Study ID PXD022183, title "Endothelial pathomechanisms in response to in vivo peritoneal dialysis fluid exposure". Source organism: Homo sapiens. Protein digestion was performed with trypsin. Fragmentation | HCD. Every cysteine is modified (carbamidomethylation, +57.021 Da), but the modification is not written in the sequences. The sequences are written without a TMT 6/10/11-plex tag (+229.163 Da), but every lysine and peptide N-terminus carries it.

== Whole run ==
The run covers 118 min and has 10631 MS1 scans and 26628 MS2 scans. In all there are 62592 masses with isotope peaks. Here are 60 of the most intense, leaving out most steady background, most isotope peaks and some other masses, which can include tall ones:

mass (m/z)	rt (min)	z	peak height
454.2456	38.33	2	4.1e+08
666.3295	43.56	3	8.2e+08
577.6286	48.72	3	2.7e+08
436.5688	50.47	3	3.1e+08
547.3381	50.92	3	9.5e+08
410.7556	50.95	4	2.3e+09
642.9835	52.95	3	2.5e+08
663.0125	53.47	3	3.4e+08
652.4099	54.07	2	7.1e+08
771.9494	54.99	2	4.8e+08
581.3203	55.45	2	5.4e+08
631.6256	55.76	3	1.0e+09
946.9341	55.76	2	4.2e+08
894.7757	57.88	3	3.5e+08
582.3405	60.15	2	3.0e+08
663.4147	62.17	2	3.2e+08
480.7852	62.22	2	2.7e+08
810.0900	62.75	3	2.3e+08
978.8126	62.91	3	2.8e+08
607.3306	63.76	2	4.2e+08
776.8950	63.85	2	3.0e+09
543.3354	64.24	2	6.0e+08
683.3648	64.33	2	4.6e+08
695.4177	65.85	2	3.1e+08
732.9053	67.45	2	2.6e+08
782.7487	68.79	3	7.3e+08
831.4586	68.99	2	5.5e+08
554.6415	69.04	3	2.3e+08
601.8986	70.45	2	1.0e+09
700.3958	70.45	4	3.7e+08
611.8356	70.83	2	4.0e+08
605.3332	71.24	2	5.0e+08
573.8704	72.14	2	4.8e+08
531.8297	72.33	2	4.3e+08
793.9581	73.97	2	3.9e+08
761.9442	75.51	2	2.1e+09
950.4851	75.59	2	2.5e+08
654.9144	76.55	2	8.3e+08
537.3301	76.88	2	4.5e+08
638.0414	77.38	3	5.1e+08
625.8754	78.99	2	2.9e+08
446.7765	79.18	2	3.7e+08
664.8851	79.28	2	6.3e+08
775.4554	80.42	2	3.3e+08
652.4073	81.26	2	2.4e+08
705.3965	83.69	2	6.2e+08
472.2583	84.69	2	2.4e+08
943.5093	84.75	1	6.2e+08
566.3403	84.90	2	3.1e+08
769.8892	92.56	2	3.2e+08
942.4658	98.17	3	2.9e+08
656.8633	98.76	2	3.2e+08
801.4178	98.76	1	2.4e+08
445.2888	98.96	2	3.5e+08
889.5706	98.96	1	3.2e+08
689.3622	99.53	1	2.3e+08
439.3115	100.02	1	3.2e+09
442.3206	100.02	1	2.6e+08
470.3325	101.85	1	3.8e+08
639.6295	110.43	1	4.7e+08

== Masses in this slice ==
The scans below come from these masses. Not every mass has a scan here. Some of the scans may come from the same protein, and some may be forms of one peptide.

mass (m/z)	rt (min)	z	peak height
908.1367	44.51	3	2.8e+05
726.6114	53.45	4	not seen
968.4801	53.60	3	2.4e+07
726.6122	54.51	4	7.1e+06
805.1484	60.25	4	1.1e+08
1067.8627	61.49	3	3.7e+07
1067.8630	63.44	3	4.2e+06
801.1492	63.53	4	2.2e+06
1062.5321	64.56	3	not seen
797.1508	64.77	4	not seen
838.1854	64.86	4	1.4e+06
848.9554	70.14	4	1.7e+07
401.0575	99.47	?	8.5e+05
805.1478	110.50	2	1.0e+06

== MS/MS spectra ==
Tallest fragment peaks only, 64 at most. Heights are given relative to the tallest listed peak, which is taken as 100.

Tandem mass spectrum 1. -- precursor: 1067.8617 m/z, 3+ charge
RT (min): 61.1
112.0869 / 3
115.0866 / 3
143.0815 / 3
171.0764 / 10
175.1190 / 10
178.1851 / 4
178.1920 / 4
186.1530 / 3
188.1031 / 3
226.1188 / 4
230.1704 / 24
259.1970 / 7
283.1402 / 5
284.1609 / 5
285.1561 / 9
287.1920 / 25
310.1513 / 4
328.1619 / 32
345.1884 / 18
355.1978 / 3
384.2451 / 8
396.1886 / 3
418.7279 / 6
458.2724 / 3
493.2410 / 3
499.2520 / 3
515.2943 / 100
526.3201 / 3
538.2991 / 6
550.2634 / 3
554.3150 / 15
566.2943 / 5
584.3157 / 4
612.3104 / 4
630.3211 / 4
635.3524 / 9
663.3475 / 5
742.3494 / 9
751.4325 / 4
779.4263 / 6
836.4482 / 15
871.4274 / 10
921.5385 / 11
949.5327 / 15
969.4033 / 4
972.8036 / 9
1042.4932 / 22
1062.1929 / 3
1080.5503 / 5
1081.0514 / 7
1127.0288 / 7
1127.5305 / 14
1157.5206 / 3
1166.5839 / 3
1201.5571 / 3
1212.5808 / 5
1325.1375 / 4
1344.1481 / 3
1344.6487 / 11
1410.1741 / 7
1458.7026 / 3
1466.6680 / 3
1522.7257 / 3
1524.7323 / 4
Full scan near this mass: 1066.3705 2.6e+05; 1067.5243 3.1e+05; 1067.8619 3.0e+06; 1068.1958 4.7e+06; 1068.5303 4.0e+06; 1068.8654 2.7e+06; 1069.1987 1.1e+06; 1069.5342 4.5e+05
Top candidate: GPP(ox)GPQGLP(ox)GLAGTAGEP(ox)GRDGNPGSDGLP(ox)GR (confidence 70%)
Peaks accounted for:
ion	m/z
imm. R-NH3	112.09
int P(ox)G-CO	143.08
int P(ox)G	171.08
y1	175.12
int PQ	226.12
whole tag	230.17
a1	259.20
int GPQ	283.14
int GLP(ox)	284.16
b1	287.19
y3-NH3	328.16
y3	345.19
int P(ox)GLA	355.20
b2	384.25
int P(ox)GPQ	396.19
y4	458.27
y10^2+	493.24
y5	515.29
a4	526.32
int PP(ox)GPQG	550.26
b4	554.32
int P(ox)GPQGL	566.29
y6-H2O	612.31
y6	630.32
y15^2+	742.35
a6	751.43
b6	779.43
b7	836.45
y9	871.43
a8	921.54
b8	949.53
y11	1042.49
precursor-NH3^3+	1062.19
b21^2+	1080.55
b21^2+ M+1	1081.05
y24^2+	1127.03
y24^2+ M+1	1127.53
y12	1157.52
b27^2+	1344.15
y15-NH3	1466.67

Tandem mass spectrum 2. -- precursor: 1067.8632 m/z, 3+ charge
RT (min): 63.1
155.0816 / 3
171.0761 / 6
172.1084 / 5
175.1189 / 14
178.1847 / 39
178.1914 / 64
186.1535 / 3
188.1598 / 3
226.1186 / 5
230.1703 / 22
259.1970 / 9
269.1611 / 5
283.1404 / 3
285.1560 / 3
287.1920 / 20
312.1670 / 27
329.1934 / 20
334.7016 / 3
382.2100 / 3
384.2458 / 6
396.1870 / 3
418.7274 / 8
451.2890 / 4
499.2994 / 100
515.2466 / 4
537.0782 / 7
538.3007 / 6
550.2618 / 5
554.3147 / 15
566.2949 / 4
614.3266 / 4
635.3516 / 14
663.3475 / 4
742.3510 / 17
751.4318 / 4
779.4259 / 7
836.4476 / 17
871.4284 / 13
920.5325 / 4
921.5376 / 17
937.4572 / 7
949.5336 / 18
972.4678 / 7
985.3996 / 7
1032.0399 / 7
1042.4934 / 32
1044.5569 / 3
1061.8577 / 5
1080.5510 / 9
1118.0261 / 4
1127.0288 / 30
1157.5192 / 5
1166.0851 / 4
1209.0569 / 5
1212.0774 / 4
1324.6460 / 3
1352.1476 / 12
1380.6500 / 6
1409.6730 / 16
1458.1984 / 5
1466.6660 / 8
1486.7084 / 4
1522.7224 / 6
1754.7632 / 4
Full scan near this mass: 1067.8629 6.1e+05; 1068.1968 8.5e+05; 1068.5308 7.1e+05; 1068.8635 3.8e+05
Top candidate: GPP(ox)GPQGLP(ox)GLAGTAGEP(ox)GRDGNP(ox)GSDGLPGR (confidence 40%)
Peaks accounted for:
ion	m/z
int GP	155.08
int P(ox)G	171.08
y1	175.12
int PQ	226.12
whole tag	230.17
a1	259.20
int GPQ	283.14
b1	287.19
y3-NH3	312.17
y3	329.19
b2	384.25
int P(ox)GPQ	396.19
y5	499.30
int PP(ox)GPQG	550.26
b4	554.31
int P(ox)GPQGL	566.29
y6	614.33
y15^2+	742.35
a6	751.43
b6	779.43
b7	836.45
y9	871.43
a8	921.54
b8	949.53
y31^3+	972.47
y11	1042.49
precursor-H2O^3+	1061.86
b21^2+	1080.55
y24-H2O^2+	1118.03
y24^2+	1127.03
y12	1157.52
b23^2+	1166.09
y26^2+	1212.08
y28^2+	1324.65
b27^2+	1352.15
b28^2+	1380.65
y30^2+	1409.67
y31^2+	1458.20
y15-NH3	1466.67

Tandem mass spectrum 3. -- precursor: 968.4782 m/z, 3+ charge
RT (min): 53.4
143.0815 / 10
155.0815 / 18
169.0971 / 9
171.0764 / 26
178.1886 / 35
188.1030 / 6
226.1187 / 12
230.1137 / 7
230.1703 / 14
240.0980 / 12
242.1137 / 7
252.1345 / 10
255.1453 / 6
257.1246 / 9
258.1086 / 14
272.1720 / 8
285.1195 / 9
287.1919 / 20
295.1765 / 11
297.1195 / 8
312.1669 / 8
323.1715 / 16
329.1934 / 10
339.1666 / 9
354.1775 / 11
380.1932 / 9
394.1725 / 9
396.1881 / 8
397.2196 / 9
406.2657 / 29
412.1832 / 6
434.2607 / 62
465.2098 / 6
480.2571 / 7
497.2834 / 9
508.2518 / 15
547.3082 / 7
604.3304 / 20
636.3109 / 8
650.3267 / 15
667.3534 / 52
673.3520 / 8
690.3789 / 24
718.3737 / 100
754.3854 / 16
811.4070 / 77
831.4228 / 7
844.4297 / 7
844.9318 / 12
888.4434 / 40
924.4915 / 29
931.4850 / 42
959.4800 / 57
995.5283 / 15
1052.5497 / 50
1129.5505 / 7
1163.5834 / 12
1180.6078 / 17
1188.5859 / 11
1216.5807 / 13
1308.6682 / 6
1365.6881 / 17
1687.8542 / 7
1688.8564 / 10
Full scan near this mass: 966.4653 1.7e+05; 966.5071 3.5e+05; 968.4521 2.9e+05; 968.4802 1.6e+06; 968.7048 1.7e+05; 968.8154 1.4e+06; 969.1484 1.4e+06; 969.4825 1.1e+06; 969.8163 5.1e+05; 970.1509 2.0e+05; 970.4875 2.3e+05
Top candidate: GFP(ox)GNP(ox)GAP(ox)GSPGPAGQQGAIGSP(ox)GPAGPR (confidence 75%)
Peaks accounted for:
ion	m/z
int P(ox)G-CO	143.08
int PG	155.08
int PA	169.10
int P(ox)G	171.08
int GPA	226.12
whole tag	230.17
int P(ox)GS-H2O	240.10
int P(ox)GA	242.11
int PGP	252.13
y2-NH3	255.15
int QQ	257.12
int P(ox)GS	258.11
y2	272.17
int P(ox)GN	285.12
b1	287.19
y3-NH3	312.17
int PGPA	323.17
y3	329.19
int SPGP	339.17
int PAGQ	354.18
int PGPAG	380.19
int P(ox)GPAG	396.19
a2	406.27
int P(ox)GAP(ox)G	412.18
b2	434.26
y5-NH3	480.26
y5	497.28
int PGPAGQ	508.25
b3	547.31
b4	604.33
y7-NH3	650.33
y7	667.35
a5	690.38
b5	718.37
y8	754.39
y9	811.41
b6	831.42
y19^2+	844.43
y19^2+ M+1	844.93
b7	888.44
y10	924.49
a8	931.49
b8	959.48
y11	995.53
y12	1052.55
b10	1129.55
y13-NH3	1163.58
y13	1180.61
a11	1188.59
b11	1216.58
y14	1308.67
y15	1365.69
y19	1687.85
y19 M+1	1688.86

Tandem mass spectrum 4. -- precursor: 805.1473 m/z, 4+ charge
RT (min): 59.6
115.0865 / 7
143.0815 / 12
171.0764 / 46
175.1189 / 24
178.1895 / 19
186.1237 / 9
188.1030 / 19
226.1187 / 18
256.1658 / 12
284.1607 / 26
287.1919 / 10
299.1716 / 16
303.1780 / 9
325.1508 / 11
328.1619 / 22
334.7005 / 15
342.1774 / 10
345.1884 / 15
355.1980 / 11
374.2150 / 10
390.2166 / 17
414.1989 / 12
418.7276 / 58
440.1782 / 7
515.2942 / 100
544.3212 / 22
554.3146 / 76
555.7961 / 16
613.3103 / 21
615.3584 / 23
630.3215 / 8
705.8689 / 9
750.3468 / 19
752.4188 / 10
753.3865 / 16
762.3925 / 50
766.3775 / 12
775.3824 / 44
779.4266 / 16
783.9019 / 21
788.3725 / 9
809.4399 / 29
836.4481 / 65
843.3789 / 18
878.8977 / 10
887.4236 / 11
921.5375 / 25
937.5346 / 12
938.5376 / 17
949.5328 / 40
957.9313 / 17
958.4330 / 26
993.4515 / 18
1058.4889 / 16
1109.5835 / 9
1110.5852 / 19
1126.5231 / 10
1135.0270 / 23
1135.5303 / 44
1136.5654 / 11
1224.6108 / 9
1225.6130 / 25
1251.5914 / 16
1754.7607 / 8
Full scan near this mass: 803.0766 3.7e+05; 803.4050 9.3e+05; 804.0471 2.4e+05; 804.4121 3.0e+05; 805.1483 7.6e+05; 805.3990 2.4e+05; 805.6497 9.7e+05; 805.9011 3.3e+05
Top candidate: GPP(ox)GPQGLP(ox)GLAGTAGEP(ox)GRDGNP(ox)GSDGLP(ox)GR (confidence 70%)
Peaks accounted for:
ion	m/z
int P(ox)G-CO	143.08
int P(ox)G	171.08
y1	175.12
int PQ	226.12
int GLP(ox)	284.16
b1	287.19
int QGL	299.17
y3-NH3	328.16
y3	345.19
int P(ox)GLA	355.20
y5	515.29
b4	554.31
y6	630.32
y15^2+	750.35
b6-NH3	762.39
b6	779.43
b7	836.45
y17^2+	843.38
y18^2+	878.90
y9	887.42
a8	921.54
b8	949.53
y20^2+	957.93
y20^2+ M+1	958.43
y21^2+	993.45
y11	1058.49
y24-NH3^2+	1126.52
y24^2+	1135.03
y24^2+ M+1	1135.53

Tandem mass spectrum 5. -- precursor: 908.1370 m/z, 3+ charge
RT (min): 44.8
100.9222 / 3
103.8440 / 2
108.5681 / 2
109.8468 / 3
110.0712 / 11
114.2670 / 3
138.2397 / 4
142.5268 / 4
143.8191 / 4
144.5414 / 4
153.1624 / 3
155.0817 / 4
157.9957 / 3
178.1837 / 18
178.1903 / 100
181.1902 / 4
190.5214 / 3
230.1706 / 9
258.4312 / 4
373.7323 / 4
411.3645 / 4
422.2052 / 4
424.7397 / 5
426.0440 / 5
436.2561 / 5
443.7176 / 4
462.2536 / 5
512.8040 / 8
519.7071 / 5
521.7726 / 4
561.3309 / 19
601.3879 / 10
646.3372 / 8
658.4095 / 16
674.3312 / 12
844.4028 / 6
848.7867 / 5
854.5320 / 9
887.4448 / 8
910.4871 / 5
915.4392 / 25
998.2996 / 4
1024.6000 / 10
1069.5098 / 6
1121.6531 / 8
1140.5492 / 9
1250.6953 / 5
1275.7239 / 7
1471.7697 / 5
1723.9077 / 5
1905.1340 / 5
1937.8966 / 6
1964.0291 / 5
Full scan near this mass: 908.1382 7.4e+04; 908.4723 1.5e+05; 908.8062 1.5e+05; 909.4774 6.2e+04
Top candidate: GENGSP(ox)GAPGAP(ox)GHPGPP(ox)GPVGPAGK (confidence 35%)
Peaks accounted for:
ion	m/z
imm. H	110.07
whole tag	230.17
int PGPP(ox)G	422.21
y9^2+	512.80
y10^2+	561.33
y4	601.39
a5	646.34
y5	658.41
b5	674.33
b7	844.40
y7	854.53
a8	887.44
b8	915.44
y9	1024.60
b10	1069.51
y10	1121.65
b11	1140.55
y12	1275.72

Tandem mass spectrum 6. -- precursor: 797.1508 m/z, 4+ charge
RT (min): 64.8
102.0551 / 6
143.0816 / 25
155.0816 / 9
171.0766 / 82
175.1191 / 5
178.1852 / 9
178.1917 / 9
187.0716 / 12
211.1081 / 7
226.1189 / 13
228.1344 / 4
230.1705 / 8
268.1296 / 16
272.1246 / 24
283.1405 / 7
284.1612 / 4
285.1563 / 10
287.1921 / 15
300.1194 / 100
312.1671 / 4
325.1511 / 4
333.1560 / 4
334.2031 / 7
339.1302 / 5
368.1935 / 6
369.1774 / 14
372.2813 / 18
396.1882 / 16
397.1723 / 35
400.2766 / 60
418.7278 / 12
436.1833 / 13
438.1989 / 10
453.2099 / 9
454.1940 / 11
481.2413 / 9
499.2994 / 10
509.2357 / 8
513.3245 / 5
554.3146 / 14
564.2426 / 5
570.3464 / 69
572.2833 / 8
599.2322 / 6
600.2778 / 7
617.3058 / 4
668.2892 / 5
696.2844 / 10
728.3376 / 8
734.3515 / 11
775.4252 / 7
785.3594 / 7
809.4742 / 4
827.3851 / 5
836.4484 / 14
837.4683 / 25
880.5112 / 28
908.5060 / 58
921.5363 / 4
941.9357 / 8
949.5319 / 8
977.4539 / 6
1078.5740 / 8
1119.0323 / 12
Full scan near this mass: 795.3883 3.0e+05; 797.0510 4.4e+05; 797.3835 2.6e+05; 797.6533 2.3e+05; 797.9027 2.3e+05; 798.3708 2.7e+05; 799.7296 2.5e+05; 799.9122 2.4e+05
Top candidate: GPP(ox)GPQGLP(ox)GLAGTAGEP(ox)GRDGNPGSDGLPGR (confidence 20%); alternatively GPP(ox)GPQGLP(ox)GLAGTAGEPGRDGNP(ox)GSDGLPGR (confidence 20%)
The doubt is over which residue is modified.
Peaks accounted for, taking the likeliest candidate:
ion	m/z
imm. E	102.06
y1	175.12
whole tag	230.17
b1	287.19
y3-NH3	312.17
y5	499.30
b4	554.31
y15^2+	734.35
y17^2+	827.39
b7	836.45
a8	921.54
y20^2+	941.94
b8	949.53
y21^2+	977.45
y24^2+	1119.03

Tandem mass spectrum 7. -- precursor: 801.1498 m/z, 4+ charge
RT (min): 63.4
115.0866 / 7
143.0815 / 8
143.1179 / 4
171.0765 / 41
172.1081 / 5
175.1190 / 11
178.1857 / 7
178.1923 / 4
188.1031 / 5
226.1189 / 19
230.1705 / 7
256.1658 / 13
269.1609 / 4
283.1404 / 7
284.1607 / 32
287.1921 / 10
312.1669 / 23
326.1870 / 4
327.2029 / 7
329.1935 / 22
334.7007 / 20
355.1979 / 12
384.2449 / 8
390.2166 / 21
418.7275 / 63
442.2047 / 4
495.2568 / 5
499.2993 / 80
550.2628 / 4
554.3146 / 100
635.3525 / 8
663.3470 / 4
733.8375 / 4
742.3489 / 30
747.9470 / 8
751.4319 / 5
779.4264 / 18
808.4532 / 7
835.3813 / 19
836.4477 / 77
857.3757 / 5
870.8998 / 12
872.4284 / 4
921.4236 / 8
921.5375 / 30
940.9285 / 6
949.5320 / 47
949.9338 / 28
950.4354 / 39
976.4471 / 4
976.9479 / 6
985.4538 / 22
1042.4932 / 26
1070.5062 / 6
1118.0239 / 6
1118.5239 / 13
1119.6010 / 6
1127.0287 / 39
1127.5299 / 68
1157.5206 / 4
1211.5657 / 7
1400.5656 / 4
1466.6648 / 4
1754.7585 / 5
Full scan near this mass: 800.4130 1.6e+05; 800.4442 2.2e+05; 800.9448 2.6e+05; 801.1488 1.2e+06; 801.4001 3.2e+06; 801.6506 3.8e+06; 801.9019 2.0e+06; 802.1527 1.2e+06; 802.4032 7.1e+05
Top candidate: GPP(ox)GPQGLP(ox)GLAGTAGEP(ox)GRDGNP(ox)GSDGLPGR (confidence 75%)
Peaks accounted for:
ion	m/z
int P(ox)G-CO	143.08
int P(ox)G	171.08
y1	175.12
int PQ	226.12
whole tag	230.17
int GPQ	283.14
int GLP(ox)	284.16
b1	287.19
y3-NH3	312.17
y3	329.19
int P(ox)GLA	355.20
b2	384.24
int P(ox)GRD	442.20
y5	499.30
int PP(ox)GPQG	550.26
b4	554.31
y15-NH3^2+	733.84
y15^2+	742.35
a6	751.43
b6	779.43
a7	808.45
y17^2+	835.38
b7	836.45
y18^2+	870.90
y19^2+	921.42
a8	921.54
y20-H2O^2+	940.93
b8	949.53
y20^2+	949.93
y20^2+ M+1	950.44
y21-H2O^2+	976.45
y21-NH3^2+	976.95
y11	1042.49
y23^2+	1070.51
y24-H2O^2+	1118.02
y24-NH3^2+	1118.52
b10	1119.60
y24^2+	1127.03
y24^2+ M+1	1127.53
y12	1157.52
y15-NH3	1466.66

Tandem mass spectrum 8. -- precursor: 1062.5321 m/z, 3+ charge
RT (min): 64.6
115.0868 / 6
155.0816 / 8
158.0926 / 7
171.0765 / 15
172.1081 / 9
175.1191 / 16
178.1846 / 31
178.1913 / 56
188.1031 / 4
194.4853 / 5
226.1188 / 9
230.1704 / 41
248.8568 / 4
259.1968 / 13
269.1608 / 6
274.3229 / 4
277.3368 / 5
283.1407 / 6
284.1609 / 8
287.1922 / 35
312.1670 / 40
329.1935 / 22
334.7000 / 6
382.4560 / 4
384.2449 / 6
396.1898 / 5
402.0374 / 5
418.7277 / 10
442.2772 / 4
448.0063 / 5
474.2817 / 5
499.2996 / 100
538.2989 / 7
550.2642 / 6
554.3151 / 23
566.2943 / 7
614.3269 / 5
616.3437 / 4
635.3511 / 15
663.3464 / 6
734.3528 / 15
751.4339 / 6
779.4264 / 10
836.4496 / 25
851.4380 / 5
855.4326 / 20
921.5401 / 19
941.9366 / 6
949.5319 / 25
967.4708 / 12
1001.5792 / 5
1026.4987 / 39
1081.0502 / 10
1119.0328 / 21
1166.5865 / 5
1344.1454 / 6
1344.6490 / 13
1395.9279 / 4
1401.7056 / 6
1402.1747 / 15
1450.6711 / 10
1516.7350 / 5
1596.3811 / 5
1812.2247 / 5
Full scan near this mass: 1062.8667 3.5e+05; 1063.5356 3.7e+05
Top candidate: GPP(ox)GPQGLP(ox)GLAGTAGEP(ox)GRDGNPGSDGLPGR (confidence 40%)
Peaks accounted for:
ion	m/z
int GP	155.08
y1-NH3	158.09
int P(ox)G	171.08
y1	175.12
int PQ	226.12
whole tag	230.17
a1	259.20
int GPQ	283.14
int GLP(ox)	284.16
b1	287.19
y3-NH3	312.17
y3	329.19
b2	384.24
int P(ox)GPQ	396.19
y4	442.28
y5	499.30
int PP(ox)GPQG	550.26
b4	554.32
int P(ox)GPQGL	566.29
y6	614.33
y15^2+	734.35
a6	751.43
b6	779.43
b7	836.45
y9	855.43
a8	921.54
y20^2+	941.94
b8	949.53
y11	1026.50
y24^2+	1119.03
b27^2+	1344.15
b27^2+ M+1	1344.65
y15-NH3	1450.67

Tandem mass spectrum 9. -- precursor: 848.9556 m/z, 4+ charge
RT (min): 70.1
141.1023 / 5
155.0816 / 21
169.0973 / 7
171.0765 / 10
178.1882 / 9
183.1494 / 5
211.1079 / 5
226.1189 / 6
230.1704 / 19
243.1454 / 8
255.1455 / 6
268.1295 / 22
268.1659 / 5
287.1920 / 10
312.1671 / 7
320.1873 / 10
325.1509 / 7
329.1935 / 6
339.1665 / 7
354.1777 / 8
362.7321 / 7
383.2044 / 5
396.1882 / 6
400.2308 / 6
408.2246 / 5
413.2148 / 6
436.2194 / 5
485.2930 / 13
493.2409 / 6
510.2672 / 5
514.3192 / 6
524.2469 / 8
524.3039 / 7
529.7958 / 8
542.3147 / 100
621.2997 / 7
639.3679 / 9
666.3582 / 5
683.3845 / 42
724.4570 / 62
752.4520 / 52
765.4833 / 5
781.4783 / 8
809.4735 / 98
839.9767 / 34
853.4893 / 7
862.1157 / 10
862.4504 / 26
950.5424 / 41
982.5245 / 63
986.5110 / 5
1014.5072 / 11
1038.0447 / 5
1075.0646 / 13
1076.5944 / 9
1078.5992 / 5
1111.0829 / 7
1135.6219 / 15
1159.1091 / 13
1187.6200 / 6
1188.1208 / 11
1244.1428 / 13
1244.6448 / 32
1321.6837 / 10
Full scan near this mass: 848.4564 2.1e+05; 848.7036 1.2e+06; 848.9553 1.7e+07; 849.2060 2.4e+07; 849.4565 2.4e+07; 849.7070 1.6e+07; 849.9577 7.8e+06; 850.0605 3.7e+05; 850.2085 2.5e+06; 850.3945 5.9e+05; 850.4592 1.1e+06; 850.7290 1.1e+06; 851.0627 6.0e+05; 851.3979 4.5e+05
Top candidate: GPTGPIGPP(ox)GPAGQP(ox)GDKGEGGAPGLP(ox)GIAGPR (confidence 75%)
Peaks accounted for:
ion	m/z
int PA-CO	141.10
int GP	155.08
int PA	169.10
int P(ox)G	171.08
int PP(ox)	211.11
int GPA	226.12
whole tag	230.17
y2-NH3	255.15
int GPP(ox)	268.13
int GPI	268.17
b1	287.19
y3-NH3	312.17
int GPP(ox)G	325.15
y3	329.19
int P(ox)GPA	339.17
int PAGQ	354.18
y4-NH3	383.20
int P(ox)GPAG	396.19
y4	400.23
int PP(ox)GPA	436.22
b3	485.29
int PP(ox)GPAG	493.24
a4	514.32
int P(ox)GPAGQ	524.25
b4-H2O	524.30
b4	542.31
b5	639.37
y7-NH3	666.36
y7	683.38
a6	724.46
b6	752.45
a7	781.48
b7	809.47
y16^2+	839.98
y9	853.49
y26^3+	862.12
y26^3+ M+1	862.45
y10	950.54
y19^2+	982.52
y20-NH3^2+	1038.04
y21^2+	1075.06
b10	1076.59
y12	1078.60
y13	1135.62
y23^2+	1159.11
y24^2+	1187.62
y24^2+ M+1	1188.12
y25^2+	1244.14
y25^2+ M+1	1244.64
y15	1321.68

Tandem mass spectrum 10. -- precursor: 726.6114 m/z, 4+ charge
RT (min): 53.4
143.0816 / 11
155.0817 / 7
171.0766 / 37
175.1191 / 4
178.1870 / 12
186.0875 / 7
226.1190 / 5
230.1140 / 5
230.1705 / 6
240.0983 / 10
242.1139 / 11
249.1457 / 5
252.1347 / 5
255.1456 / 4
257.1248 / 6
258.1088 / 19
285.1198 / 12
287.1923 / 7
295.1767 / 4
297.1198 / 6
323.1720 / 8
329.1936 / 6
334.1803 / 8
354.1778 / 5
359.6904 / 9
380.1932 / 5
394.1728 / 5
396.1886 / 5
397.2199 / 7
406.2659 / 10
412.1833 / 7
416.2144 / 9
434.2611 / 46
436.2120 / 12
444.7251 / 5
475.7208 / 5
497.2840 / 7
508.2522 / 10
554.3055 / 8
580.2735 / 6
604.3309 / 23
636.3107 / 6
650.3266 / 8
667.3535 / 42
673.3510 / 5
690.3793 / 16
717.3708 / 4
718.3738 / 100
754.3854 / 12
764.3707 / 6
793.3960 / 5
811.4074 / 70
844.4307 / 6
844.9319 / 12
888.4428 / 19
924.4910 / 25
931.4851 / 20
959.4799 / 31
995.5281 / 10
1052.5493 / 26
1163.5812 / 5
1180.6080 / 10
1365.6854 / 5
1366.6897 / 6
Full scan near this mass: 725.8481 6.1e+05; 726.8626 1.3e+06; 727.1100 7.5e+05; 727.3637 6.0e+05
Top candidate: GFP(ox)GNP(ox)GAP(ox)GSPGPAGQQGAIGSP(ox)GPAGPR (confidence 60%); alternatively GFP(ox)GNP(ox)GAPGSP(ox)GPAGQQGAIGSP(ox)GPAGPR (confidence 10%)
The doubt is over which residue is modified.
Peaks accounted for, taking the likeliest candidate:
ion	m/z
int P(ox)G-CO	143.08
int PG	155.08
int P(ox)G	171.08
y1	175.12
int GQ	186.09
int GPA	226.12
whole tag	230.17
int P(ox)GS-H2O	240.10
int P(ox)GA	242.11
y5^2+	249.15
int PGP	252.13
y2-NH3	255.15
int QQ	257.12
int P(ox)GS	258.11
int P(ox)GN	285.12
b1	287.19
int PGPA	323.17
y3	329.19
y7^2+	334.18
int PAGQ	354.18
int PGPAG	380.19
int P(ox)GPAG	396.19
a2	406.27
int P(ox)GAP(ox)G	412.18
b2	434.26
y5	497.28
int PGPAGQ	508.25
y6	554.31
b4	604.33
y7-NH3	650.33
y7	667.35
a5	690.38
b5	718.37
y8	754.39
y9-H2O	793.40
y9	811.41
y19^2+	844.43
b7	888.44
y10	924.49
a8	931.49
b8	959.48
y11	995.53
y12	1052.55
y13-NH3	1163.58
y13	1180.61
y15	1365.69
y15 M+1	1366.69

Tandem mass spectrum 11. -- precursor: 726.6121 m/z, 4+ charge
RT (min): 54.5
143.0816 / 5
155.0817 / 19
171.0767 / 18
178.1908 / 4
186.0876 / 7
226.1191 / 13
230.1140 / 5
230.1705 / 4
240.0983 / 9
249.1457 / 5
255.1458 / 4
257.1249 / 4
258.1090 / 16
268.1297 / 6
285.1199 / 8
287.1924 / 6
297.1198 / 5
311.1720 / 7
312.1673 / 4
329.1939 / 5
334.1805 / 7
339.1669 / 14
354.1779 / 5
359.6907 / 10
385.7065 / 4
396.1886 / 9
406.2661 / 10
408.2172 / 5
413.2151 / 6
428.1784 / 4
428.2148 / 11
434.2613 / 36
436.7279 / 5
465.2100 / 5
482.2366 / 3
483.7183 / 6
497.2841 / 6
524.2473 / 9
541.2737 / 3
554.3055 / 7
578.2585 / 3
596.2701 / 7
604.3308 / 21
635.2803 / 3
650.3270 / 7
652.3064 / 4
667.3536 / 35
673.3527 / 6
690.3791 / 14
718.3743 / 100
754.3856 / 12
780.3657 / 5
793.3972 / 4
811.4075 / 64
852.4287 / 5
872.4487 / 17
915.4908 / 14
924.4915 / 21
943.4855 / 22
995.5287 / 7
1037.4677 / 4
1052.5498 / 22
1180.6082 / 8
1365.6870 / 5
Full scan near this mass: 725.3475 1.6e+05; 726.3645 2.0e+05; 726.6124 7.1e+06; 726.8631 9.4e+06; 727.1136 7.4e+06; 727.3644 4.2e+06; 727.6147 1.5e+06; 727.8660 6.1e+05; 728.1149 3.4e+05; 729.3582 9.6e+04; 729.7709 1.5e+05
Top candidate: GFP(ox)GNPGAP(ox)GSP(ox)GPAGQQGAIGSP(ox)GPAGPR (confidence 70%)
Peaks accounted for:
ion	m/z
int P(ox)G-CO	143.08
int PG	155.08
int P(ox)G	171.08
int GQ	186.09
int PGA	226.12
whole tag	230.17
int P(ox)GS-H2O	240.10
y5^2+	249.15
y2-NH3	255.15
int QQ	257.12
int P(ox)GS	258.11
int P(ox)GP	268.13
int P(ox)GN	285.12
b1	287.19
y3-NH3	312.17
y3	329.19
y7^2+	334.18
int PGAP(ox)	339.17
int PAGQ	354.18
int PGAP(ox)G	396.19
a2	406.27
int P(ox)GSP(ox)G	428.18
b2	434.26
int PAGQQ	482.24
y5	497.28
int P(ox)GPAGQ	524.25
y6	554.31
b4	604.33
y7-NH3	650.33
y7	667.35
a5	690.38
b5	718.37
y8	754.39
y9-H2O	793.40
y9	811.41
y19^2+	852.43
b7	872.45
a8	915.49
y10	924.49
b8	943.49
y11	995.53
y12	1052.55
y13	1180.61
y15	1365.69

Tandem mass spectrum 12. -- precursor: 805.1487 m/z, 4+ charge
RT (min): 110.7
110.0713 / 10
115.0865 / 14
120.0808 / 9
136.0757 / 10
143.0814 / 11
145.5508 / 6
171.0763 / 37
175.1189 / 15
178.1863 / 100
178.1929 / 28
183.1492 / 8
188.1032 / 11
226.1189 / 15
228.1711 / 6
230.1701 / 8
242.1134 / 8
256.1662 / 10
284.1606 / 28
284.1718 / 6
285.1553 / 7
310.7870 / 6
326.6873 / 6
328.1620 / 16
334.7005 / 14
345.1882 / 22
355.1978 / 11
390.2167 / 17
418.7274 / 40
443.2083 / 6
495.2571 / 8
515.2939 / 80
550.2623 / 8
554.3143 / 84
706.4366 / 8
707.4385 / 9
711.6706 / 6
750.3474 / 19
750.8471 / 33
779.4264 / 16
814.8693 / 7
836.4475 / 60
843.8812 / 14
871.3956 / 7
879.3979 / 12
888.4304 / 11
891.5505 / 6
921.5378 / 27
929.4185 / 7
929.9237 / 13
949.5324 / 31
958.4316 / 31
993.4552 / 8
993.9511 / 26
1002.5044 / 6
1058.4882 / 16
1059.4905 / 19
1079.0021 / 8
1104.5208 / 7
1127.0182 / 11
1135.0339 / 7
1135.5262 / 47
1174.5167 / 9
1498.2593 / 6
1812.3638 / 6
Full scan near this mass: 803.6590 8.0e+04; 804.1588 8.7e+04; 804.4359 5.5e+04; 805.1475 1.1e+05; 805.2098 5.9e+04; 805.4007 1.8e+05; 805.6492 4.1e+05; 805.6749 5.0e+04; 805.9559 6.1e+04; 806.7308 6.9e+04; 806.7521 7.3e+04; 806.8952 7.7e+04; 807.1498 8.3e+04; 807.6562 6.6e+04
Top candidate: GPP(ox)GPQGLP(ox)GLAGTAGEP(ox)GRDGNP(ox)GSDGLP(ox)GR (confidence 35%)
Peaks accounted for:
ion	m/z
y1	175.12
whole tag	230.17
int GLP(ox)	284.16
y3-NH3	328.16
y3	345.19
int P(ox)GLA	355.20
y5	515.29
int PP(ox)GPQG	550.26
b4	554.31
y15^2+	750.35
y15^2+ M+1	750.85
b6	779.43
y16^2+	814.87
b7	836.45
a8	921.54
y19^2+	929.42
y19^2+ M+1	929.92
b8	949.53
y21^2+	993.46
y11	1058.49
y11 M+1	1059.49
y24^2+	1135.03

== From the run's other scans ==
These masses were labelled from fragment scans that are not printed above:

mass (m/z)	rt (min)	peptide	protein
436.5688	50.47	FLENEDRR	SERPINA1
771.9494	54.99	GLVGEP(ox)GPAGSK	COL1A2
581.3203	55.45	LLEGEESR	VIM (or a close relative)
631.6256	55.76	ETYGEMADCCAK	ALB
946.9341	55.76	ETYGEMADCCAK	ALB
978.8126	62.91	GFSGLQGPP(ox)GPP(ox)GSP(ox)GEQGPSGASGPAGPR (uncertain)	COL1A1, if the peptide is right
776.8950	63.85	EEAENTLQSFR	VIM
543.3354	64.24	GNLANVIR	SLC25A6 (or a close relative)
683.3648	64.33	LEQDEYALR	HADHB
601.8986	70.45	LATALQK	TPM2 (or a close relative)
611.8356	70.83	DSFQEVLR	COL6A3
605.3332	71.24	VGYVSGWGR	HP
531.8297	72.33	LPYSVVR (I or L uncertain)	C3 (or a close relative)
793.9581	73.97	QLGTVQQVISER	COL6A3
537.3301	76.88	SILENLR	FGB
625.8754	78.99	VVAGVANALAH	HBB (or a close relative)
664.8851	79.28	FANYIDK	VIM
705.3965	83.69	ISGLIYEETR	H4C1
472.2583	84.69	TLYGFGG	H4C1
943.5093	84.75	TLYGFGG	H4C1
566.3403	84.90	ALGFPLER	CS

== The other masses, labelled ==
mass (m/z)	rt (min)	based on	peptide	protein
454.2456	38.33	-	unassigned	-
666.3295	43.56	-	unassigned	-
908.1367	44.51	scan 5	GENGSP(ox)GAPGAP(ox)GHPGPP(ox)GPVGPAGK (only a guess)	COL3A1, if the peptide is right
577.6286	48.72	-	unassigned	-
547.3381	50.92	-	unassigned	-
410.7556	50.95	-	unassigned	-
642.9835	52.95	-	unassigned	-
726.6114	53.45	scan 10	GFP(ox)GNP(ox)GAP(ox)GSPGPAGQQGAIGSP(ox)GPAGPR (uncertain)	COL3A1, if the peptide is right
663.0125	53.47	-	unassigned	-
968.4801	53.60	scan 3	GFP(ox)GNP(ox)GAP(ox)GSPGPAGQQGAIGSP(ox)GPAGPR (uncertain)	COL3A1, if the peptide is right
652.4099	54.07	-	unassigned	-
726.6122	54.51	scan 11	GFP(ox)GNPGAP(ox)GSP(ox)GPAGQQGAIGSP(ox)GPAGPR (uncertain)	COL3A1, if the peptide is right
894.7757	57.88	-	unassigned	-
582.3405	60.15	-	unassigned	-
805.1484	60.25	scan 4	GPP(ox)GPQGLP(ox)GLAGTAGEP(ox)GRDGNP(ox)GSDGLP(ox)GR (uncertain)	COL3A1, if the peptide is right
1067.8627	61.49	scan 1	GPP(ox)GPQGLP(ox)GLAGTAGEP(ox)GRDGNPGSDGLP(ox)GR (uncertain)	COL3A1, if the peptide is right
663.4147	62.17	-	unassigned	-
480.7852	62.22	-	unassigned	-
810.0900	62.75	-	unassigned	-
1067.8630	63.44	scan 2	GPP(ox)GPQGLP(ox)GLAGTAGEP(ox)GRDGNP(ox)GSDGLPGR (only a guess)	COL3A1, if the peptide is right
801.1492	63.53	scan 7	GPP(ox)GPQGLP(ox)GLAGTAGEP(ox)GRDGNP(ox)GSDGLPGR (uncertain)	COL3A1, if the peptide is right
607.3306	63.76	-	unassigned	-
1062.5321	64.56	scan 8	GPP(ox)GPQGLP(ox)GLAGTAGEP(ox)GRDGNPGSDGLPGR (only a guess)	COL3A1, if the peptide is right
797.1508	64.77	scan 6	GPP(ox)GPQGLP(ox)GLAGTAGEP(ox)GRDGNPGSDGLPGR (only a guess)	COL3A1, if the peptide is right
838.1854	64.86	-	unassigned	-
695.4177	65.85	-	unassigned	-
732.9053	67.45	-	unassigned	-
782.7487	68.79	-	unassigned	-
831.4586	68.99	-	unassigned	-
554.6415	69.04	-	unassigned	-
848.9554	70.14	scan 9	GPTGPIGPP(ox)GPAGQP(ox)GDKGEGGAPGLP(ox)GIAGPR (uncertain)	COL3A1, if the peptide is right
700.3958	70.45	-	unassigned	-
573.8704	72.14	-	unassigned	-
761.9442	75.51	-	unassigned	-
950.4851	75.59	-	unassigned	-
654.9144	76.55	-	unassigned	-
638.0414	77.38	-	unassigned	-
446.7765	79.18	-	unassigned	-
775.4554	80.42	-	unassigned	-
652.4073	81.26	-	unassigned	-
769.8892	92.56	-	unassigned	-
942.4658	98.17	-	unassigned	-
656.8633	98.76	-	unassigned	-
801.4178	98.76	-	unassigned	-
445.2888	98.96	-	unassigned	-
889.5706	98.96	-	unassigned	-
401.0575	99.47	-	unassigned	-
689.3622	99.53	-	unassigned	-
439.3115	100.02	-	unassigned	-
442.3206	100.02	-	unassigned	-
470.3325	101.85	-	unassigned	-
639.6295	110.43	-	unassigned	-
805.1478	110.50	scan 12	GPP(ox)GPQGLP(ox)GLAGTAGEP(ox)GRDGNP(ox)GSDGLP(ox)GR (only a guess)	COL3A1, if the peptide is right